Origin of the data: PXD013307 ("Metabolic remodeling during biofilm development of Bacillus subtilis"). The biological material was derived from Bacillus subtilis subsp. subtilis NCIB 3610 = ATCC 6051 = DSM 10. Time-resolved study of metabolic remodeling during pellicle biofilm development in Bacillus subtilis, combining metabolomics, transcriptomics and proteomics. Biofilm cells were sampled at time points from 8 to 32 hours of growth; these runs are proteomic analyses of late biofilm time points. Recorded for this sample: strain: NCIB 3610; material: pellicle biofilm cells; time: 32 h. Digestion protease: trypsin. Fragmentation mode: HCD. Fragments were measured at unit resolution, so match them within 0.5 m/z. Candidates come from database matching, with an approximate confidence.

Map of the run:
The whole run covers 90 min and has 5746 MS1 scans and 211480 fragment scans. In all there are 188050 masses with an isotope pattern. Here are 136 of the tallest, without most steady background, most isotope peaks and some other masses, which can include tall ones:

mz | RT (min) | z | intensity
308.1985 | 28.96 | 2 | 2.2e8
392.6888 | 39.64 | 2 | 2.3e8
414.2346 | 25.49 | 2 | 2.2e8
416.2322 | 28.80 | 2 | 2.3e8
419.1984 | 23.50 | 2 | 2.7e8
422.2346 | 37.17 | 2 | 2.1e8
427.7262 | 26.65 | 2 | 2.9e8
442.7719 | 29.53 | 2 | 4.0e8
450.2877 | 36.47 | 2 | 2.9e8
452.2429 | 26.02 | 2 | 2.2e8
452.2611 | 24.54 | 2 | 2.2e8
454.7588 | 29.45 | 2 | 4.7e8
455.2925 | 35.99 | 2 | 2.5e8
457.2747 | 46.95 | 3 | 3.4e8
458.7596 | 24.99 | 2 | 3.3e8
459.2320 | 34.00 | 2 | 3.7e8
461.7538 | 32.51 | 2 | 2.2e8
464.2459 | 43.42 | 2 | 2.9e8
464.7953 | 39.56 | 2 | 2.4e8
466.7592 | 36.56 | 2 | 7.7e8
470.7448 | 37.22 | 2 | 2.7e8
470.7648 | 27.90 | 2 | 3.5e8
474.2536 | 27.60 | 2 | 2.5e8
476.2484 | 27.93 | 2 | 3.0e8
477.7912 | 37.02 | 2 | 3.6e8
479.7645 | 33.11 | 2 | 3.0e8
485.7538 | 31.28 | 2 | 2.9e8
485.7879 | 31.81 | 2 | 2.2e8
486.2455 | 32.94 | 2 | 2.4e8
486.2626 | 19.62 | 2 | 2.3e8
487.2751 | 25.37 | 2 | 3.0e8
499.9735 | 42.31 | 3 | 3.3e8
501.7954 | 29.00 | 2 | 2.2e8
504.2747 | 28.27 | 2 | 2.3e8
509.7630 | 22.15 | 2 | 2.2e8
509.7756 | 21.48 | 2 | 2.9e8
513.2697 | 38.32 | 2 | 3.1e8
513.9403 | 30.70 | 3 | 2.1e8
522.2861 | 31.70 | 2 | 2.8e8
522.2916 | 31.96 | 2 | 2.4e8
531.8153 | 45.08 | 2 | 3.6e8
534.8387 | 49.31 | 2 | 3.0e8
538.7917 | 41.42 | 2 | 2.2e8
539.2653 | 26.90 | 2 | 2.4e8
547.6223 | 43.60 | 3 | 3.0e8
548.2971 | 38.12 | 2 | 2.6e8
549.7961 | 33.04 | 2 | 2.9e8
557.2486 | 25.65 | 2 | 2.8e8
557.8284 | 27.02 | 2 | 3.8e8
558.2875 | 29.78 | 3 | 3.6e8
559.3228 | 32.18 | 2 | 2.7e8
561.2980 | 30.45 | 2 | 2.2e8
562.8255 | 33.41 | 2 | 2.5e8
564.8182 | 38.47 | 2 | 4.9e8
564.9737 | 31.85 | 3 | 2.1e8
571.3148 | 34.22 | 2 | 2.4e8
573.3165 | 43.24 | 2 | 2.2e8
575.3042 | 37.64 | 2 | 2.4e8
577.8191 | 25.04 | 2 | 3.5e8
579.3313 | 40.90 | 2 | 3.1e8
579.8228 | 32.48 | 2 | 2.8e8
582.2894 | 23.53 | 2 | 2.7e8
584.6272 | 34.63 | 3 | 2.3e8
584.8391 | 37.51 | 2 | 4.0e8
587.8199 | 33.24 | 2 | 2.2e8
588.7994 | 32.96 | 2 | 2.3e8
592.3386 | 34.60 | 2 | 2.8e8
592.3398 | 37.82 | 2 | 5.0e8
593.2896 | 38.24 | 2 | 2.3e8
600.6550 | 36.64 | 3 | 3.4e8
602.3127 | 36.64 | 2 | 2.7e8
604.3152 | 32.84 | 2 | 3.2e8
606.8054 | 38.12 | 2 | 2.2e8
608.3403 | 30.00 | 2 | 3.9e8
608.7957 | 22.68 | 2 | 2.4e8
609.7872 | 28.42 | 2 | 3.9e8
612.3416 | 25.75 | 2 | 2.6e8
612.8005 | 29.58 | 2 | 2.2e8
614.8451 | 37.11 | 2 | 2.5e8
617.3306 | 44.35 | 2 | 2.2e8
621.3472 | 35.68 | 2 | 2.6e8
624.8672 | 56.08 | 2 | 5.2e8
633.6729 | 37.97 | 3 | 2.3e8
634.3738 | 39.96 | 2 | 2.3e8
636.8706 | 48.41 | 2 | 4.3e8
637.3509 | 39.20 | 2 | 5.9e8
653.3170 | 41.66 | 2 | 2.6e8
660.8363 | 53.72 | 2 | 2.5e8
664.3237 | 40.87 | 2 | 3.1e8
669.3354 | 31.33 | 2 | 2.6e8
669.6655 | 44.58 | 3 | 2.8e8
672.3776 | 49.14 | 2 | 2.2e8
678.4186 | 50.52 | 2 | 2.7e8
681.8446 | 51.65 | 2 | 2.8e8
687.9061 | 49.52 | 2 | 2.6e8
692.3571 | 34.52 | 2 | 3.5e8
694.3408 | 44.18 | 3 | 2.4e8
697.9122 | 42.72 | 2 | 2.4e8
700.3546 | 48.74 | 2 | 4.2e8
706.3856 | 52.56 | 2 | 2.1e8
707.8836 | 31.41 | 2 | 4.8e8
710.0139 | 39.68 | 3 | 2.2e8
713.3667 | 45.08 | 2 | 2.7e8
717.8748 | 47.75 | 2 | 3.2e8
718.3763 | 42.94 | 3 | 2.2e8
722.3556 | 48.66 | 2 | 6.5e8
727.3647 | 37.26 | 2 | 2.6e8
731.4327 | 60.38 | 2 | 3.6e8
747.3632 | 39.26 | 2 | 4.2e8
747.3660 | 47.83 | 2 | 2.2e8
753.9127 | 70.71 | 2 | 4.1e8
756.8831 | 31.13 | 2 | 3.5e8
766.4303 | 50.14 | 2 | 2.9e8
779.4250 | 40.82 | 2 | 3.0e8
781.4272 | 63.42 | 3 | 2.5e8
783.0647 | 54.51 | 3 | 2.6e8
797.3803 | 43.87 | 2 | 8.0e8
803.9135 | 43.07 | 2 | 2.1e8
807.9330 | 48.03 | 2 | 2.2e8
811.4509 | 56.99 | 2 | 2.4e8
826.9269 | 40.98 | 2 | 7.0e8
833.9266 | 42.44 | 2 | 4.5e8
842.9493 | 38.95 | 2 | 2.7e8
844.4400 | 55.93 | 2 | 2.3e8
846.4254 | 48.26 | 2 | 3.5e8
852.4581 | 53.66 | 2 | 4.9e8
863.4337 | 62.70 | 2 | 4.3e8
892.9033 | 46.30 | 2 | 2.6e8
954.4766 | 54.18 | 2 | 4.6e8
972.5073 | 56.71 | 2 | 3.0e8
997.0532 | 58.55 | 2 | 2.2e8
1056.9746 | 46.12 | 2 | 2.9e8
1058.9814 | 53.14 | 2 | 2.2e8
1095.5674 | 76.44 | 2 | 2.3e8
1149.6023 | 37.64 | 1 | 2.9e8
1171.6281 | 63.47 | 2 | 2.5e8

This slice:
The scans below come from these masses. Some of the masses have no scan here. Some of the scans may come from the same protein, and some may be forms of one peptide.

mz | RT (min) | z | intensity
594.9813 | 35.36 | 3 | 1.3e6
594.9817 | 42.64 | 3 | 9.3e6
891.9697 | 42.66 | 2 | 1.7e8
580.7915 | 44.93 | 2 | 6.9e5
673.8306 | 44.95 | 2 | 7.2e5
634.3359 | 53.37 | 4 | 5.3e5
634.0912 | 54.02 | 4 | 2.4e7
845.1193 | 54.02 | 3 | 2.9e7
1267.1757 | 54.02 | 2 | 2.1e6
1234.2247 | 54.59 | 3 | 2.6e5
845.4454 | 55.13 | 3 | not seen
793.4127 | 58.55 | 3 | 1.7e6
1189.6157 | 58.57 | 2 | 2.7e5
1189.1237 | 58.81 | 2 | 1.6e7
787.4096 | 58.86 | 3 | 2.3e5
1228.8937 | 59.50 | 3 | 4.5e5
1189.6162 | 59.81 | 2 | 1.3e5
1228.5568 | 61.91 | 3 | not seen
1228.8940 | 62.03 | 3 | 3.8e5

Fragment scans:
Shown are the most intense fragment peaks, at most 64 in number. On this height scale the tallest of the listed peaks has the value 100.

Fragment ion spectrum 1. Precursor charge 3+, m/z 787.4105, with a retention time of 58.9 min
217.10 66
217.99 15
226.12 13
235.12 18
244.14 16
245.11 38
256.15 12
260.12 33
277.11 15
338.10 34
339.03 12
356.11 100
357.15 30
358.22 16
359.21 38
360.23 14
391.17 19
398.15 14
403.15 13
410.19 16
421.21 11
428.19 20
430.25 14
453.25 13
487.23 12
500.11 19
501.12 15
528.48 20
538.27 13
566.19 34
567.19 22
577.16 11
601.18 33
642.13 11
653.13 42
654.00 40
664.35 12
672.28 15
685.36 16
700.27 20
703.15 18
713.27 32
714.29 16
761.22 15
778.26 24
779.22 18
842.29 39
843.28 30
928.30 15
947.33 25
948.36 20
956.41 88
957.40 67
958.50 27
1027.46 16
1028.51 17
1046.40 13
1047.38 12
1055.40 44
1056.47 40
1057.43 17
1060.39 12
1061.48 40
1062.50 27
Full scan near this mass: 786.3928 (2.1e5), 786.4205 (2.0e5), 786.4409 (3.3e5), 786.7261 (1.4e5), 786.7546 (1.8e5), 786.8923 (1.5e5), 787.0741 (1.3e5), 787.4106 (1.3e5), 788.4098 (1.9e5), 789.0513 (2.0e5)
What each peak is: [(260.12, "y2"), (359.21, "y3"), (430.25, "y4"), (664.35, "y6"), (761.22, "y7"), (947.33, "y9"), (1061.48, "y10"), (653.13, "y12^2+"), (356.11, "b3"), (453.25, "b4"), (566.19, "b5"), (713.27, "b6"), (842.29, "b7"), (956.41, "b8"), (1055.40, "b9"), (528.48, "b9^2+"), (338.10, "b3-H2O"), (538.27, "a5"), (1027.46, "a9"), (577.16, "y5 or b10^2+"), (714.29, "b6 13C"), (957.40, "b8 13C"), (1062.50, "y10 13C")]
Sequences that fit:
  AFHPIFENVPFNSVN(-nh3)SFAVLK	tentative, 50%
  AFHPIFENVPFN(-nh3)SVNSFAVLK	speculative, 20%
  something else	speculative, 30%
The site of the modification is ambiguous.

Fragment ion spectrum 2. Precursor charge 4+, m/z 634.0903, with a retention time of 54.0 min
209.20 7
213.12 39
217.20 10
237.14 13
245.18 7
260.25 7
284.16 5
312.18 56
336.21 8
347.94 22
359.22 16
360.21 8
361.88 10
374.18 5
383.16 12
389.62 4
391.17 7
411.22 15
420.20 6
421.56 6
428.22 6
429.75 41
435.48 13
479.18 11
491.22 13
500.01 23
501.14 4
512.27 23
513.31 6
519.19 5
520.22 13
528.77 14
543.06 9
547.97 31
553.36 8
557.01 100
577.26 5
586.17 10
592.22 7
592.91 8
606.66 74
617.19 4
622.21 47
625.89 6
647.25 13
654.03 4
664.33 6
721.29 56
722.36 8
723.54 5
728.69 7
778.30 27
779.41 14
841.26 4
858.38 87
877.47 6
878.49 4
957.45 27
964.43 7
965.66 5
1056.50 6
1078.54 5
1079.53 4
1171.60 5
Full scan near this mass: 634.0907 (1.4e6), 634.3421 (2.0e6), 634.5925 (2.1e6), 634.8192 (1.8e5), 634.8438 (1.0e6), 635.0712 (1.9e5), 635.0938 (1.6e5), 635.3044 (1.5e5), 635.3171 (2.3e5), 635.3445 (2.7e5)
What each peak is: [(260.25, "y2"), (359.22, "y3"), (577.26, "y5"), (664.33, "y6"), (778.30, "y7"), (877.47, "y8"), (964.43, "y9"), (1078.54, "y10"), (512.27, "b4"), (361.88, "b6^2+"), (435.48, "b7^2+"), (500.01, "b8^2+"), (557.01, "b9^2+"), (606.66, "b10^2+"), (553.36, "b14^3+"), (586.17, "b15^3+"), (592.22, "b5-NH3"), (647.25, "y6-NH3 or b17-H2O^3+"), (513.31, "b4 13C"), (779.41, "y7 13C"), (1079.53, "y10 13C")]
Sequences that fit:
  RAFHPIFENVPFNSVNSFAVLK	firm, 99%

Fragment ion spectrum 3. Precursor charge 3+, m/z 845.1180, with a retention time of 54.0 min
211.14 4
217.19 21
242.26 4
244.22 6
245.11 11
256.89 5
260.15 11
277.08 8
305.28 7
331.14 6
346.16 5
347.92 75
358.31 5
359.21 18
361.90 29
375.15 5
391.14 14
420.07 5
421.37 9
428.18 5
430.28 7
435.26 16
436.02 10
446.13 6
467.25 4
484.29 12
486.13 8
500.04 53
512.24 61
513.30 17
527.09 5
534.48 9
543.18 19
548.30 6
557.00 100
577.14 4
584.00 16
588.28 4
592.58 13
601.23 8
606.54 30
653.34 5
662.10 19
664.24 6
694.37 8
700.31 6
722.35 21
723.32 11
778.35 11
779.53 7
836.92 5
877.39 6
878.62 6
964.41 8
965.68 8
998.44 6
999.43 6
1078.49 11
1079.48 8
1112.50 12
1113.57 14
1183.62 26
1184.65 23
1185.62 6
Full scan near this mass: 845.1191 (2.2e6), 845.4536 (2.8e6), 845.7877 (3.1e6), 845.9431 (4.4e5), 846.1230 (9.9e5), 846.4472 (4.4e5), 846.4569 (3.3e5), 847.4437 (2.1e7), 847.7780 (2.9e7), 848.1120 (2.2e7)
The same neutral mass as scan 2, at another charge and at about the same time. Shared peaks include scan 2's b10^2+, y2, y3, y6, y7, y8, y9 and y10.
What each peak is: [(260.15, "y2"), (359.21, "y3"), (430.28, "y4"), (664.24, "y6"), (778.35, "y7"), (877.39, "y8"), (964.41, "y9"), (1078.49, "y10"), (662.10, "y12^2+"), (375.15, "b3"), (512.24, "b4"), (305.28, "b5^2+"), (722.35, "b6"), (361.90, "b6^2+"), (435.26, "b7^2+"), (998.44, "b8"), (500.04, "b8^2+"), (1112.50, "b9"), (557.00, "b9^2+"), (606.54, "b10^2+"), (211.14, "b2-NH3"), (694.37, "a6"), (1183.62, "a10"), (513.30, "b4 13C"), (723.32, "b6 13C"), (1079.48, "y10 13C")]
Sequences that fit:
  RAFHPIFENVPFNSVNSFAVLK	firm, 99%

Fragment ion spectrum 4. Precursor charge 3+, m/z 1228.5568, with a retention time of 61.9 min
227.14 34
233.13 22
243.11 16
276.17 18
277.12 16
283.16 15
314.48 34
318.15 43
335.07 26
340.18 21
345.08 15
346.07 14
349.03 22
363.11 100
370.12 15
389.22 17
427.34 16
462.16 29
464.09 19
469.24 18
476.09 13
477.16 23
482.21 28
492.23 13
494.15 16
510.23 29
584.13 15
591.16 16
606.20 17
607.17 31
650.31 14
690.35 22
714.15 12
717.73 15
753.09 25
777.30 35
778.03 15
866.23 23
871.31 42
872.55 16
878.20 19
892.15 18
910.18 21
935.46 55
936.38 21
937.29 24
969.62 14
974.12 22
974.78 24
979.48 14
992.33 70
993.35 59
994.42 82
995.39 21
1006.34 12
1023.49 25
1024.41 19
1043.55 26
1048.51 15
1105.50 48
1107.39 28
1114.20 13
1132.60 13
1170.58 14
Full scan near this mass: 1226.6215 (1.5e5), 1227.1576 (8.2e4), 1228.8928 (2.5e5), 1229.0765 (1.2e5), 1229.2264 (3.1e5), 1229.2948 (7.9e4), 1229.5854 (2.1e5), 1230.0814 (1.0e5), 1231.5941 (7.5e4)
What each peak is: [(276.17, "y2"), (462.16, "y3"), (591.16, "y4"), (777.30, "y5"), (992.33, "y8"), (1105.50, "y9"), (1043.55, "y18^2+"), (243.11, "b2"), (494.15, "b4"), (607.17, "b5"), (1023.49, "b9"), (1170.58, "b10"), (650.31, "b11^2+"), (477.16, "b4-NH3"), (690.35, "b6-H2O"), (389.22, "y5^2+ or b7-H2O^2+"), (935.46, "y7 or y16^2+"), (1024.41, "b9 13C")]
Sequences that fit:
  ELNHLTSDIFEQNGESPYGVC(cam)GMIGGTWEWTR	firm, 99%

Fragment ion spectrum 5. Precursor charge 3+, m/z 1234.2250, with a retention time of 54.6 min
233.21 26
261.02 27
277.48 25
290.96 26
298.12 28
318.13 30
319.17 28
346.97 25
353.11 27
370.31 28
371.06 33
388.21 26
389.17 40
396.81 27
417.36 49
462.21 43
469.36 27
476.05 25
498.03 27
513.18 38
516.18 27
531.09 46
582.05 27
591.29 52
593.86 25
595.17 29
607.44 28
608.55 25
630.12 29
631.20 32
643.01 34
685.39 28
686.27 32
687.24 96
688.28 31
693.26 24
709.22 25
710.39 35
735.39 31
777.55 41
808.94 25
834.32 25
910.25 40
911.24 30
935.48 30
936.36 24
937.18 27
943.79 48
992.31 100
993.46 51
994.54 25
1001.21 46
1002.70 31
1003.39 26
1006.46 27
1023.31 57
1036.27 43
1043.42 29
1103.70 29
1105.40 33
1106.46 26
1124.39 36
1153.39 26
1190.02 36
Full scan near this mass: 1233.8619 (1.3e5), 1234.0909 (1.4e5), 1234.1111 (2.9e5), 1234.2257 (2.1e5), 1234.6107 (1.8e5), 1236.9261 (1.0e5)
What each peak is: [(462.21, "y3"), (591.29, "y4"), (935.48, "y7"), (992.31, "y8"), (1105.40, "y9"), (735.39, "y12^2+"), (943.79, "y16^2+"), (910.25, "b8"), (1023.31, "b9"), (476.05, "b4-H2O"), (1006.46, "b9-NH3"), (1153.39, "b10-NH3 or y30^3+"), (993.46, "y8 13C"), (1106.46, "y9 13C")]
Sequences that fit:
  ELNHLTSDIFEQNGESPYGVC(cam)GM(ox)IGGTWEWTR at M+1	fair, 80%
  ELNHLTSDIFEQN(deam)GESPYGVC(cam)GM(ox)IGGTWEWTR	speculative, 10%
Either deamidation, or the instrument picked a heavier isotope.

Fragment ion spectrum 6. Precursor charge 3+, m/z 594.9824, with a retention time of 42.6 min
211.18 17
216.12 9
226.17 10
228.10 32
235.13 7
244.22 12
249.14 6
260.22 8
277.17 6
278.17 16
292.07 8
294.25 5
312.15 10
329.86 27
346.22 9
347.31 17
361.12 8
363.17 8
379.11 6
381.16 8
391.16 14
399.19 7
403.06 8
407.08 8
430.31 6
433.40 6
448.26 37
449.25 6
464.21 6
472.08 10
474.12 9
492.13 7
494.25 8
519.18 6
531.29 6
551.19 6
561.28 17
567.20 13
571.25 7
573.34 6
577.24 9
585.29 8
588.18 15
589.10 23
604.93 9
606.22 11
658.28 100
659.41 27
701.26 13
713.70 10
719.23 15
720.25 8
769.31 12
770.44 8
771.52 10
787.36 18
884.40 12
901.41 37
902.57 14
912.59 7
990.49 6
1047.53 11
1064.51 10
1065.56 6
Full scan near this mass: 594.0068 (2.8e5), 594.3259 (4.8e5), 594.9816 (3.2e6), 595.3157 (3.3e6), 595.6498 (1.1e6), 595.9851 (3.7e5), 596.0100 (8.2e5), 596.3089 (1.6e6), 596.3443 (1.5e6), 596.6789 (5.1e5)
What each peak is: [(260.22, "y2"), (448.26, "y4"), (561.28, "y5"), (658.28, "y6"), (329.86, "y6^2+"), (787.36, "y7"), (901.41, "y8"), (1064.51, "y9"), (228.10, "b2"), (391.16, "b3"), (519.18, "b5"), (606.22, "b6"), (719.23, "b7"), (884.40, "y8-NH3"), (588.18, "b6-H2O"), (701.26, "b7-H2O"), (363.17, "a3"), (769.31, "y14-H2O^2+ or y7-H2O"), (449.25, "y4 13C"), (659.41, "y6 13C"), (720.25, "b7 13C"), (902.57, "y8 13C"), (1065.56, "y9 13C")]
Sequences that fit:
  VQYAGSLYNEPITSLK	firm, 99%

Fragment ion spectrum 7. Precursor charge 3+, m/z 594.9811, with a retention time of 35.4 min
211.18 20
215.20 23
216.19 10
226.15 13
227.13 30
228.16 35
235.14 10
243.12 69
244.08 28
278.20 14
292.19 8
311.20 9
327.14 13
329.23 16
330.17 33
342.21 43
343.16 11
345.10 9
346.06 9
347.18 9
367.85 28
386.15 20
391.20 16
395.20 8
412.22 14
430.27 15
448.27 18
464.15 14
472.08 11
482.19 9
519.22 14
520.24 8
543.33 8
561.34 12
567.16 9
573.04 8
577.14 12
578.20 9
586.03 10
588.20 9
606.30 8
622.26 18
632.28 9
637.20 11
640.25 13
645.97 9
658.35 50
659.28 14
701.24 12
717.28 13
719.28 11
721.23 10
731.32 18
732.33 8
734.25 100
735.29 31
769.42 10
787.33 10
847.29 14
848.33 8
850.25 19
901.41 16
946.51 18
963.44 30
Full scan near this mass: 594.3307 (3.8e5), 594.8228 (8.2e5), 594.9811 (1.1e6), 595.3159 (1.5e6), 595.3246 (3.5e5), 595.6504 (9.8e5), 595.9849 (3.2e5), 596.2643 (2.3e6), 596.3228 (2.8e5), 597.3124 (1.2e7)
The same precursor as scan 6, but 7 min earlier. The peaks in common include that scan's b3, b5, b6, y4, y5, y6, y7 and y8.
What each peak is: [(347.18, "y3"), (448.27, "y4"), (561.34, "y5"), (658.35, "y6"), (787.33, "y7"), (901.41, "y8"), (228.16, "b2"), (391.20, "b3"), (519.22, "b5"), (606.30, "b6"), (243.12, "y2-NH3"), (329.23, "y3-H2O"), (430.27, "y4-H2O"), (543.33, "y5-H2O"), (330.17, "y3-NH3 or y6^2+"), (769.42, "y7-H2O or y14-H2O^2+"), (659.28, "y6 13C")]
Sequences that fit:
  VQYAGSLYNEPITSLK	firm, 99%

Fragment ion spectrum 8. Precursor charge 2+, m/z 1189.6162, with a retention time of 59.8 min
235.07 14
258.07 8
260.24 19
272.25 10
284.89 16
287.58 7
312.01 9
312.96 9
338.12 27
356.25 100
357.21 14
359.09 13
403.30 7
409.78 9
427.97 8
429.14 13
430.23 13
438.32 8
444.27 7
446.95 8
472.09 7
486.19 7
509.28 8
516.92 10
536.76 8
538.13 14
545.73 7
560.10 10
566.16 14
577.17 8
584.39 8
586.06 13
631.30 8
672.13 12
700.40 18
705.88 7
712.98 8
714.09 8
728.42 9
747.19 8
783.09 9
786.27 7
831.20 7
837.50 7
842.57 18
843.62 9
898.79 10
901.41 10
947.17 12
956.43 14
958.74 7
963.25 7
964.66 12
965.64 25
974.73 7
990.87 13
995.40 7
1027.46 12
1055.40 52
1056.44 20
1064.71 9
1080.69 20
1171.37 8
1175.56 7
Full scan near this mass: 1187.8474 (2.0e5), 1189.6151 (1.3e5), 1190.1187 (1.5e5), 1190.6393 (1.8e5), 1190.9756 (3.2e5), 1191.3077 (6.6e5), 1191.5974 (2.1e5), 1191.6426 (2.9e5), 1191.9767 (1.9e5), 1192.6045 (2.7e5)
Relative to scan 2, the neutral mass is about 155.11 Da lighter. Shared peaks include scan 2's y2, y3, y5 and y9.
What each peak is: [(260.24, "y2"), (359.09, "y3"), (577.17, "y5"), (964.66, "y9"), (1080.69, "y19^2+"), (356.25, "b3"), (566.16, "b5"), (842.57, "b7"), (956.43, "b8"), (1055.40, "b9"), (338.12, "b3-H2O"), (1027.46, "a9"), (357.21, "b3 13C"), (843.62, "b7 13C"), (1056.44, "b9 13C")]
Sequences that fit:
  AFHPIFENVPFN(deam)SVNSFAVLK	tentative, 55%
  AFHPIFENVPFNSVN(deam)SFAVLK	speculative, 35%
The site of the modification is ambiguous.

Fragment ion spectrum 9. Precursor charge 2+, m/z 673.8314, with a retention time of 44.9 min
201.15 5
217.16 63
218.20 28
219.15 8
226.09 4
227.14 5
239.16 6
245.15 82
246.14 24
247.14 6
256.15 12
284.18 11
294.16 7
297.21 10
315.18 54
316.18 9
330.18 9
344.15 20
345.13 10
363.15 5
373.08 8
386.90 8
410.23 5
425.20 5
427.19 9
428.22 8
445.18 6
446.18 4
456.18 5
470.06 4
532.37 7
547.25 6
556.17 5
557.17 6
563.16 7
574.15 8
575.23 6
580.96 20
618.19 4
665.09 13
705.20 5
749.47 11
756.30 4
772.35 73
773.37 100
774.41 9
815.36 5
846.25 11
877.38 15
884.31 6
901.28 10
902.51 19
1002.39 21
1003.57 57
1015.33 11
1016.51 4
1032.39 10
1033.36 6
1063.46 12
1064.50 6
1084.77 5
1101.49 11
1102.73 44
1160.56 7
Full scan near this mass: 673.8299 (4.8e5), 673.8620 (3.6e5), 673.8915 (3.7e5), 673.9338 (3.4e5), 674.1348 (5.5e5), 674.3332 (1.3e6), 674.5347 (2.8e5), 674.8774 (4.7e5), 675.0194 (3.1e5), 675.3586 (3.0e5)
What each peak is: [(315.18, "y3"), (877.38, "y8"), (1063.46, "y9"), (532.37, "y9^2+"), (1160.56, "y10"), (580.96, "y10^2+"), (284.18, "b2"), (470.06, "b3"), (1032.39, "b8"), (201.15, "y2-NH3"), (297.21, "y3-H2O"), (344.15, "y6-H2O^2+"), (1015.33, "b8-NH3"), (256.15, "a2"), (1101.49, "a9"), (665.09, "precursor-H2O^2+"), (1016.51, "b8-NH3 13C"), (1033.36, "b8 13C"), (1064.50, "y9 13C")]
Sequences that fit:
  WPWGDKFDPAK	firm, 99%

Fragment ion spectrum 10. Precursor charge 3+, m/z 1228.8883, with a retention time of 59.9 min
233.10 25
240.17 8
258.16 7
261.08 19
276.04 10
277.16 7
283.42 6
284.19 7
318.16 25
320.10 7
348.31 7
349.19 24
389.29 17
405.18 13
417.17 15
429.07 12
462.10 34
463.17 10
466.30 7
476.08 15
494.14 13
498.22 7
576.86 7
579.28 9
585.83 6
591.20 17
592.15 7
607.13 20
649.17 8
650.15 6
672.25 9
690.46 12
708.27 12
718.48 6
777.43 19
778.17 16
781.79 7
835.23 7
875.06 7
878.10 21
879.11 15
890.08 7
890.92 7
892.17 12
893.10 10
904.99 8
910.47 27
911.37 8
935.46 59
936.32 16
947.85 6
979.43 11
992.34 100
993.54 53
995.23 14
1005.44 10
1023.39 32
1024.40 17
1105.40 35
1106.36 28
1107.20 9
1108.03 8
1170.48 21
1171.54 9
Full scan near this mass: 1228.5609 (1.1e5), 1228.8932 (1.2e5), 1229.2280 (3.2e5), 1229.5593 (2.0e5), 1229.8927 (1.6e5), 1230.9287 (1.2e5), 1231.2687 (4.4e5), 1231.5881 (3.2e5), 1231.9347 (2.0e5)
Relative to scan 4, this peptide measures about 0.99 Da heavier. The peaks in common include scan 4's b5, b9, b10, y2, y3, y4, y8 and y9.
What each peak is: [(276.04, "y2"), (462.10, "y3"), (591.20, "y4"), (992.34, "y8"), (1105.40, "y9"), (494.14, "b4"), (607.13, "b5"), (708.27, "b6"), (1023.39, "b9"), (1170.48, "b10"), (585.83, "b10^2+"), (476.08, "b4-H2O"), (778.17, "b7-NH3"), (1005.44, "b9-H2O"), (947.85, "b17-H2O^2+"), (389.29, "y5^2+ or b7-H2O^2+"), (935.46, "y16^2+ or y7"), (463.17, "y3 13C"), (592.15, "y4 13C"), (1024.40, "b9 13C"), (1106.36, "y9 13C"), (1171.54, "b10 13C")]
Sequences that fit:
  ELNHLTSDIFEQN(deam)GESPYGVC(cam)GMIGGTWEWTR	fair, 80%
  ELNHLTSDIFEQ(deam)NGESPYGVC(cam)GMIGGTWEWTR	speculative, 5%
  something else	speculative, 15%
The site of the modification is ambiguous.

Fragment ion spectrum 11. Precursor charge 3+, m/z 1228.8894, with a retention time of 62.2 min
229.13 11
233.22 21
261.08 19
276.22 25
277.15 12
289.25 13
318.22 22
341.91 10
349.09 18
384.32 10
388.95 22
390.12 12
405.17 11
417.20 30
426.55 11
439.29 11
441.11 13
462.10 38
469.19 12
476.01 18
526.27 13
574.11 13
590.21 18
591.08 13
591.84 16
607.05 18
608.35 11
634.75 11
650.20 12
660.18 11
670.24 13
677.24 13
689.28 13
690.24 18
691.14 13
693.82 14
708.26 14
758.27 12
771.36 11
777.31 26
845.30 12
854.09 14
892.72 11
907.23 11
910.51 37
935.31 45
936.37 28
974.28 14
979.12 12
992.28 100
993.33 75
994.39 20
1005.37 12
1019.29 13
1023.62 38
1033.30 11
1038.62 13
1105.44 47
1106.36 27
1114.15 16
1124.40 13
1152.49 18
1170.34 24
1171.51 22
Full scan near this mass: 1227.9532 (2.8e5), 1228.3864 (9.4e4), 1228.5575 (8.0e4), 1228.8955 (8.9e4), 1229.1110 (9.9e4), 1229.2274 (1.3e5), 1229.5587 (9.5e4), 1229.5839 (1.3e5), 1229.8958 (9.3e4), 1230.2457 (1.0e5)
What each peak is: [(276.22, "y2"), (462.10, "y3"), (777.31, "y5"), (935.31, "y7"), (992.28, "y8"), (1105.44, "y9"), (979.12, "y17^2+"), (607.05, "b5"), (708.26, "b6"), (910.51, "b8"), (1023.62, "b9"), (1170.34, "b10"), (650.20, "b11^2+"), (1038.62, "b18^2+"), (574.11, "y4-NH3"), (590.21, "b5-NH3"), (690.24, "b6-H2O"), (1005.37, "b9-H2O"), (1152.49, "b10-H2O"), (936.37, "y7 13C"), (993.33, "y8 13C"), (1106.36, "y9 13C")]
Sequences that fit:
  ELNHLTSDIFEQN(deam)GESPYGVC(cam)GMIGGTWEWTR	speculative, 35%
  something else	fair, 65%

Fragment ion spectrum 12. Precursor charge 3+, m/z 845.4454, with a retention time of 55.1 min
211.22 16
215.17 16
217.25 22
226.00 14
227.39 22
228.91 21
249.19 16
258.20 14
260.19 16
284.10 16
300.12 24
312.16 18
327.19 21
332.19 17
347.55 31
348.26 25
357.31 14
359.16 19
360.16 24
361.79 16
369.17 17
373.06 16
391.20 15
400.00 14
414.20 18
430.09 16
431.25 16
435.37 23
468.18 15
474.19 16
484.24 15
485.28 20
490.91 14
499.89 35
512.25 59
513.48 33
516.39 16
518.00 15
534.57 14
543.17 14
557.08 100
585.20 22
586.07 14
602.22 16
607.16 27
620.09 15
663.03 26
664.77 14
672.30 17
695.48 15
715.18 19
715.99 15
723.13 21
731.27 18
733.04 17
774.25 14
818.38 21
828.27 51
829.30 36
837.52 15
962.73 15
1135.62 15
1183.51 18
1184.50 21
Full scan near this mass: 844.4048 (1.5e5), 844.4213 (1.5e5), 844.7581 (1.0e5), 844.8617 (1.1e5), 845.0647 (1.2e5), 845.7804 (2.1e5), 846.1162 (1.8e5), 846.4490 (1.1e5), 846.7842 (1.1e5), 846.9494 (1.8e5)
Relative to scan 3, this peptide measures about 0.98 Da heavier. The peaks in common include that scan's b4, b6^2+, b7^2+, b8^2+, b9^2+, y2 and y3.
What each peak is: [(260.19, "y2"), (359.16, "y3"), (512.25, "b4"), (361.79, "b6^2+"), (435.37, "b7^2+"), (499.89, "b8^2+"), (557.08, "b9^2+"), (211.22, "b2-NH3")]
Sequences that fit:
  RAFHPIFEN(deam)VPFNSVNSFAVLK	fair, 70%
  RAFHPIFENVPFN(deam)SVNSFAVLK	speculative, 10%
  RAFHPIFENVPFNSVN(deam)SFAVLK	speculative, 5%
  something else	speculative, 15%
The site of the modification is ambiguous.

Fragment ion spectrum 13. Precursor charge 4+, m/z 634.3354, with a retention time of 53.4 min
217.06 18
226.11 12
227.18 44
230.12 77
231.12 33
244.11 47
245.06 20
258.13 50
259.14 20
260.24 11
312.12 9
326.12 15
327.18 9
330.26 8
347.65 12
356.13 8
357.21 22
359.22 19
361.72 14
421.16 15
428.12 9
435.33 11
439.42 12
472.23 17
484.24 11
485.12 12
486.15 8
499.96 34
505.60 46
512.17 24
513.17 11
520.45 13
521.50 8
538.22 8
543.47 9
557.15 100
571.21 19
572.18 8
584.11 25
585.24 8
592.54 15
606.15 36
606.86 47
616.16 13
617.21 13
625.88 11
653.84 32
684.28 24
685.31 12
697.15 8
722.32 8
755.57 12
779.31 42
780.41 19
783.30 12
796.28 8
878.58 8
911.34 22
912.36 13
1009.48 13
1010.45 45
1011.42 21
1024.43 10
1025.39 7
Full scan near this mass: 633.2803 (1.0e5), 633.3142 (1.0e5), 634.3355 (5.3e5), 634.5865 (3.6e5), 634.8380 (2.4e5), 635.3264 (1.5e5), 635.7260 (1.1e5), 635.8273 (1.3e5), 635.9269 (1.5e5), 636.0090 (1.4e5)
Relative to scan 3, this peptide measures about 0.98 Da heavier. Shared peaks include scan 3's b4, b6, b6^2+, b7^2+, b8^2+, b9^2+, b10^2+ and y3.
What each peak is: [(359.22, "y3"), (779.31, "y7"), (512.17, "b4"), (722.32, "b6"), (361.72, "b6^2+"), (435.33, "b7^2+"), (499.96, "b8^2+"), (557.15, "b9^2+"), (606.15, "b10^2+"), (357.21, "b3-H2O"), (484.24, "a4"), (878.58, "b15^2+ or y8"), (513.17, "b4 13C"), (780.41, "y7 13C")]
Sequences that fit:
  RAFHPIFENVPFNSVN(deam)SFAVLK	fair, 75%
  RAFHPIFEN(deam)VPFNSVNSFAVLK	speculative, 10%
The site of the modification is ambiguous.

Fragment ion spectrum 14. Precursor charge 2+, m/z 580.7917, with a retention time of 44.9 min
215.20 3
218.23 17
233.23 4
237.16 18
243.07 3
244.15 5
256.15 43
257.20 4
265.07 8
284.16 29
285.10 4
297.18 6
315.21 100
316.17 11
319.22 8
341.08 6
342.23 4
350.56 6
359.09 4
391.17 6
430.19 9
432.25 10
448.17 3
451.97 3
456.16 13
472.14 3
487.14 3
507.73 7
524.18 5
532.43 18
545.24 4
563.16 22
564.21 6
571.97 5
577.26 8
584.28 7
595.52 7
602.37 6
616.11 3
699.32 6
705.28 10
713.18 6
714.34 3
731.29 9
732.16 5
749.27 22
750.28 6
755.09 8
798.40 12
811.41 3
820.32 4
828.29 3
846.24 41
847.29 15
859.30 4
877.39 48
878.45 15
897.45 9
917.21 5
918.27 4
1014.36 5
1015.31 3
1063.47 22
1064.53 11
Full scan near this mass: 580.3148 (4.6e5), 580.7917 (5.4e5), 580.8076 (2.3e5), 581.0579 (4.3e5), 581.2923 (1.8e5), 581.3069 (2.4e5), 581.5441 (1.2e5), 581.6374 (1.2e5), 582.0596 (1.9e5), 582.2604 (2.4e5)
Relative to scan 9, the neutral mass is about 186.08 Da lighter. The two peak together, so the shorter may have broken off the longer in the ion source. The peaks in common include that scan's y3, y8, y9 and y9^2+. Shifted by that mass: scan 9's b3 to 284.16 (b2 here), b8 to 846.24 (b7 here).
What each peak is: [(218.23, "y2"), (315.21, "y3"), (430.19, "y4"), (577.26, "y5"), (705.28, "y6"), (820.32, "y7"), (877.39, "y8"), (1063.47, "y9"), (532.43, "y9^2+"), (284.16, "b2"), (341.08, "b3"), (456.16, "b4"), (584.28, "b5"), (731.29, "b6"), (846.24, "b7"), (1014.36, "b9"), (297.18, "y3-H2O"), (859.30, "y8-H2O"), (828.29, "b7-H2O"), (256.15, "a2"), (732.16, "b6 13C"), (847.29, "b7 13C"), (878.45, "y8 13C"), (1015.31, "b9 13C"), (1064.53, "y9 13C")]
Sequences that fit:
  PWGDKFDPAK	firm, 99%

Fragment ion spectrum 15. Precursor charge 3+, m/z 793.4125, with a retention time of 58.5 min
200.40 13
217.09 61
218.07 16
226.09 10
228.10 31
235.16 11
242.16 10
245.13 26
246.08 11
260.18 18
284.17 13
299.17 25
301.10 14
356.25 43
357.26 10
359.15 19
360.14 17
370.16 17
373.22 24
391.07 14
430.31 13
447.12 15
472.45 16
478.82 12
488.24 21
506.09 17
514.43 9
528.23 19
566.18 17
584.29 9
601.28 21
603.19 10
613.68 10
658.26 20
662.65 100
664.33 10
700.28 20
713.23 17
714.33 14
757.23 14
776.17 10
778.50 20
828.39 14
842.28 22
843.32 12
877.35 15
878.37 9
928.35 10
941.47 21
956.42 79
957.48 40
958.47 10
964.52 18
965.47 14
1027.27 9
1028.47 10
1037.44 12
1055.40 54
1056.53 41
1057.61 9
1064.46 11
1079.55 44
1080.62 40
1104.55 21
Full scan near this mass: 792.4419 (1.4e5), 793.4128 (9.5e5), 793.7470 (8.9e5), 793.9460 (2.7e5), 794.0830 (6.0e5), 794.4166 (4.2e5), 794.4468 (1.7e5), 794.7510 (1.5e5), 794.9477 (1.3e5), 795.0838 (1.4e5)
Relative to scan 2, this peptide measures about 155.12 Da lighter. Recurring here: that scan's y2, y3, y6, y7, y8 and y9.
What each peak is: [(260.18, "y2"), (359.15, "y3"), (430.31, "y4"), (664.33, "y6"), (778.50, "y7"), (877.35, "y8"), (964.52, "y9"), (1079.55, "y10"), (613.68, "y11^2+"), (662.65, "y12^2+"), (356.25, "b3"), (566.18, "b5"), (713.23, "b6"), (842.28, "b7"), (956.42, "b8"), (478.82, "b8^2+"), (1055.40, "b9"), (528.23, "b9^2+"), (242.16, "y2-H2O"), (1037.44, "b9-H2O"), (357.26, "b3 13C"), (843.32, "b7 13C"), (878.37, "y8 13C"), (957.48, "b8 13C"), (965.47, "y9 13C"), (1056.53, "b9 13C")]
Sequences that fit:
  AFHPIFENVPFN(deam)SVNSFAVLK	good, 90%

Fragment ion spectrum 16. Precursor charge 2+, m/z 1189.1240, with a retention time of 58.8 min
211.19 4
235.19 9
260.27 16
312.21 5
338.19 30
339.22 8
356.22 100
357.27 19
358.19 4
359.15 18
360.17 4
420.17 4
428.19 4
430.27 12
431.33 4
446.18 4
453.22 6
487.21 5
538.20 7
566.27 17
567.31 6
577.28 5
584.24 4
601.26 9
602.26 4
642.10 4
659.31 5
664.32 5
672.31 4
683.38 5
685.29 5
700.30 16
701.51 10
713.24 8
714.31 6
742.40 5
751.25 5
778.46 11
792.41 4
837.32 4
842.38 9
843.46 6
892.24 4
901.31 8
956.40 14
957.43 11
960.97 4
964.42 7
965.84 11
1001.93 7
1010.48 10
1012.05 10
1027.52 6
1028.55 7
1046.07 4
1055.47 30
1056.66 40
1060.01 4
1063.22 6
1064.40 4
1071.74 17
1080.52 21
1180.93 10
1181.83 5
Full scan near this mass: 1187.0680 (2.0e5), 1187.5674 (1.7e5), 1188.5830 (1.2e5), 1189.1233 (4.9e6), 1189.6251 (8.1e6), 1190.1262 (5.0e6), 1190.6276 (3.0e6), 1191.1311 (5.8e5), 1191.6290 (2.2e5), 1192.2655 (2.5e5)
Compared with scan 15, this peptide measures about 0.98 Da lighter. Shared peaks include scan 15's b8, b9, y2, y3, y4, y6, y7 and y9.
What each peak is: [(260.27, "y2"), (359.15, "y3"), (430.27, "y4"), (577.28, "y5"), (664.32, "y6"), (778.46, "y7"), (964.42, "y9"), (1080.52, "y19^2+"), (356.22, "b3"), (453.22, "b4"), (566.27, "b5"), (713.24, "b6"), (842.38, "b7"), (956.40, "b8"), (1055.47, "b9"), (338.19, "b3-H2O"), (538.20, "a5"), (685.29, "a6"), (1027.52, "a9"), (357.27, "b3 13C"), (360.17, "y3 13C"), (431.33, "y4 13C"), (567.31, "b5 13C"), (843.46, "b7 13C")]
Sequences that fit:
  AFHPIFENVPFNSVNSFAVLK	firm, 99%

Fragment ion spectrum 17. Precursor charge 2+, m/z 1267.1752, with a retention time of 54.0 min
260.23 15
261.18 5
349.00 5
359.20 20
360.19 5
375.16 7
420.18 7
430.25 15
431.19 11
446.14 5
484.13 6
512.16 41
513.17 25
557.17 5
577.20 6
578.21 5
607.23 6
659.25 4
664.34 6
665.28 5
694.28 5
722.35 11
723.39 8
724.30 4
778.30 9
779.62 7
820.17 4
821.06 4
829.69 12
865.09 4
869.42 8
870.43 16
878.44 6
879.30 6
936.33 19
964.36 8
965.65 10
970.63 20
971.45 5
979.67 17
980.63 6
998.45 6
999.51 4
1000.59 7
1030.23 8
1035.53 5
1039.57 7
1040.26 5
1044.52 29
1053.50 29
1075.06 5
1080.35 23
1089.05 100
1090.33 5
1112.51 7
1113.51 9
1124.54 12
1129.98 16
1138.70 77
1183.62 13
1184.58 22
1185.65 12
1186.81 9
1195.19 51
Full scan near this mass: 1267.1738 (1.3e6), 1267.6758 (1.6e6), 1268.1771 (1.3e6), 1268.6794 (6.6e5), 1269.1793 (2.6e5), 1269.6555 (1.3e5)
The same neutral mass as scan 3, in a different charge state and at about the same time. Shared peaks include scan 3's b8, b9, y2, y3, y4, y6, y7 and y9.
What each peak is: [(260.23, "y2"), (359.20, "y3"), (430.25, "y4"), (577.20, "y5"), (664.34, "y6"), (778.30, "y7"), (964.36, "y9"), (1080.35, "y19^2+"), (375.16, "b3"), (512.16, "b4"), (722.35, "b6"), (869.42, "b7"), (998.45, "b8"), (1112.51, "b9"), (484.13, "a4"), (694.28, "a6"), (1183.62, "a10"), (360.19, "y3 13C"), (999.51, "b8 13C")]
Sequences that fit:
  RAFHPIFENVPFNSVNSFAVLK	firm, 99%

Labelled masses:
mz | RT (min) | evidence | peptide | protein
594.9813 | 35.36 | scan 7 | VQYAGSLYNEPITSLK | yfmG
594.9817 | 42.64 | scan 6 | VQYAGSLYNEPITSLK | yfmG
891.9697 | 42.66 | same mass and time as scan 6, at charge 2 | VQYAGSLYNEPITSLK | yfmG
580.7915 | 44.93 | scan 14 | PWGDKFDPAK | yfmG
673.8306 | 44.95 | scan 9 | WPWGDKFDPAK | yfmG
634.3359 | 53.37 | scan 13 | RAFHPIFENVPFNSVN(deam)SFAVLK (site uncertain) | yfmG
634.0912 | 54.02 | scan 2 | RAFHPIFENVPFNSVNSFAVLK | yfmG
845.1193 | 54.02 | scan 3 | RAFHPIFENVPFNSVNSFAVLK | yfmG
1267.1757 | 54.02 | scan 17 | RAFHPIFENVPFNSVNSFAVLK | yfmG
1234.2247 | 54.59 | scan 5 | ELNHLTSDIFEQNGESPYGVC(cam)GM(ox)IGGTWEWTR at M+1 (uncertain) | yfmG
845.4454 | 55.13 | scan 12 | RAFHPIFEN(deam)VPFNSVNSFAVLK (site uncertain) | yfmG
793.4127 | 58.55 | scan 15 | AFHPIFENVPFN(deam)SVNSFAVLK | yfmG
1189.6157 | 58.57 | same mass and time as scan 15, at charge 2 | AFHPIFENVPFN(deam)SVNSFAVLK | yfmG
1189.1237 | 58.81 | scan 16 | AFHPIFENVPFNSVNSFAVLK | yfmG
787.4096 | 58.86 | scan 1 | AFHPIFENVPFNSVN(-nh3)SFAVLK (uncertain) | yfmG, if the peptide is right
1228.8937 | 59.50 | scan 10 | ELNHLTSDIFEQN(deam)GESPYGVC(cam)GMIGGTWEWTR (site uncertain) | yfmG
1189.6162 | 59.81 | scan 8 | AFHPIFENVPFN(deam)SVNSFAVLK (site uncertain) | yfmG
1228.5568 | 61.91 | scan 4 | ELNHLTSDIFEQNGESPYGVC(cam)GMIGGTWEWTR | yfmG
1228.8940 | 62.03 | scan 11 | ELNHLTSDIFEQN(deam)GESPYGVC(cam)GMIGGTWEWTR (only a guess) | yfmG, if the peptide is right

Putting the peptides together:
- Scans 2, 3, 4, 5, 6, 7, 8, 9, 10, 12, 13, 14, 15, 16 and 17: 6 peptides of Uncharacterized protein YfmG (yfmG, O34722). These scans cover residues 333-359, 373-404 and 411-432 of its 487 residues. Scans 1 and 11 may belong here too.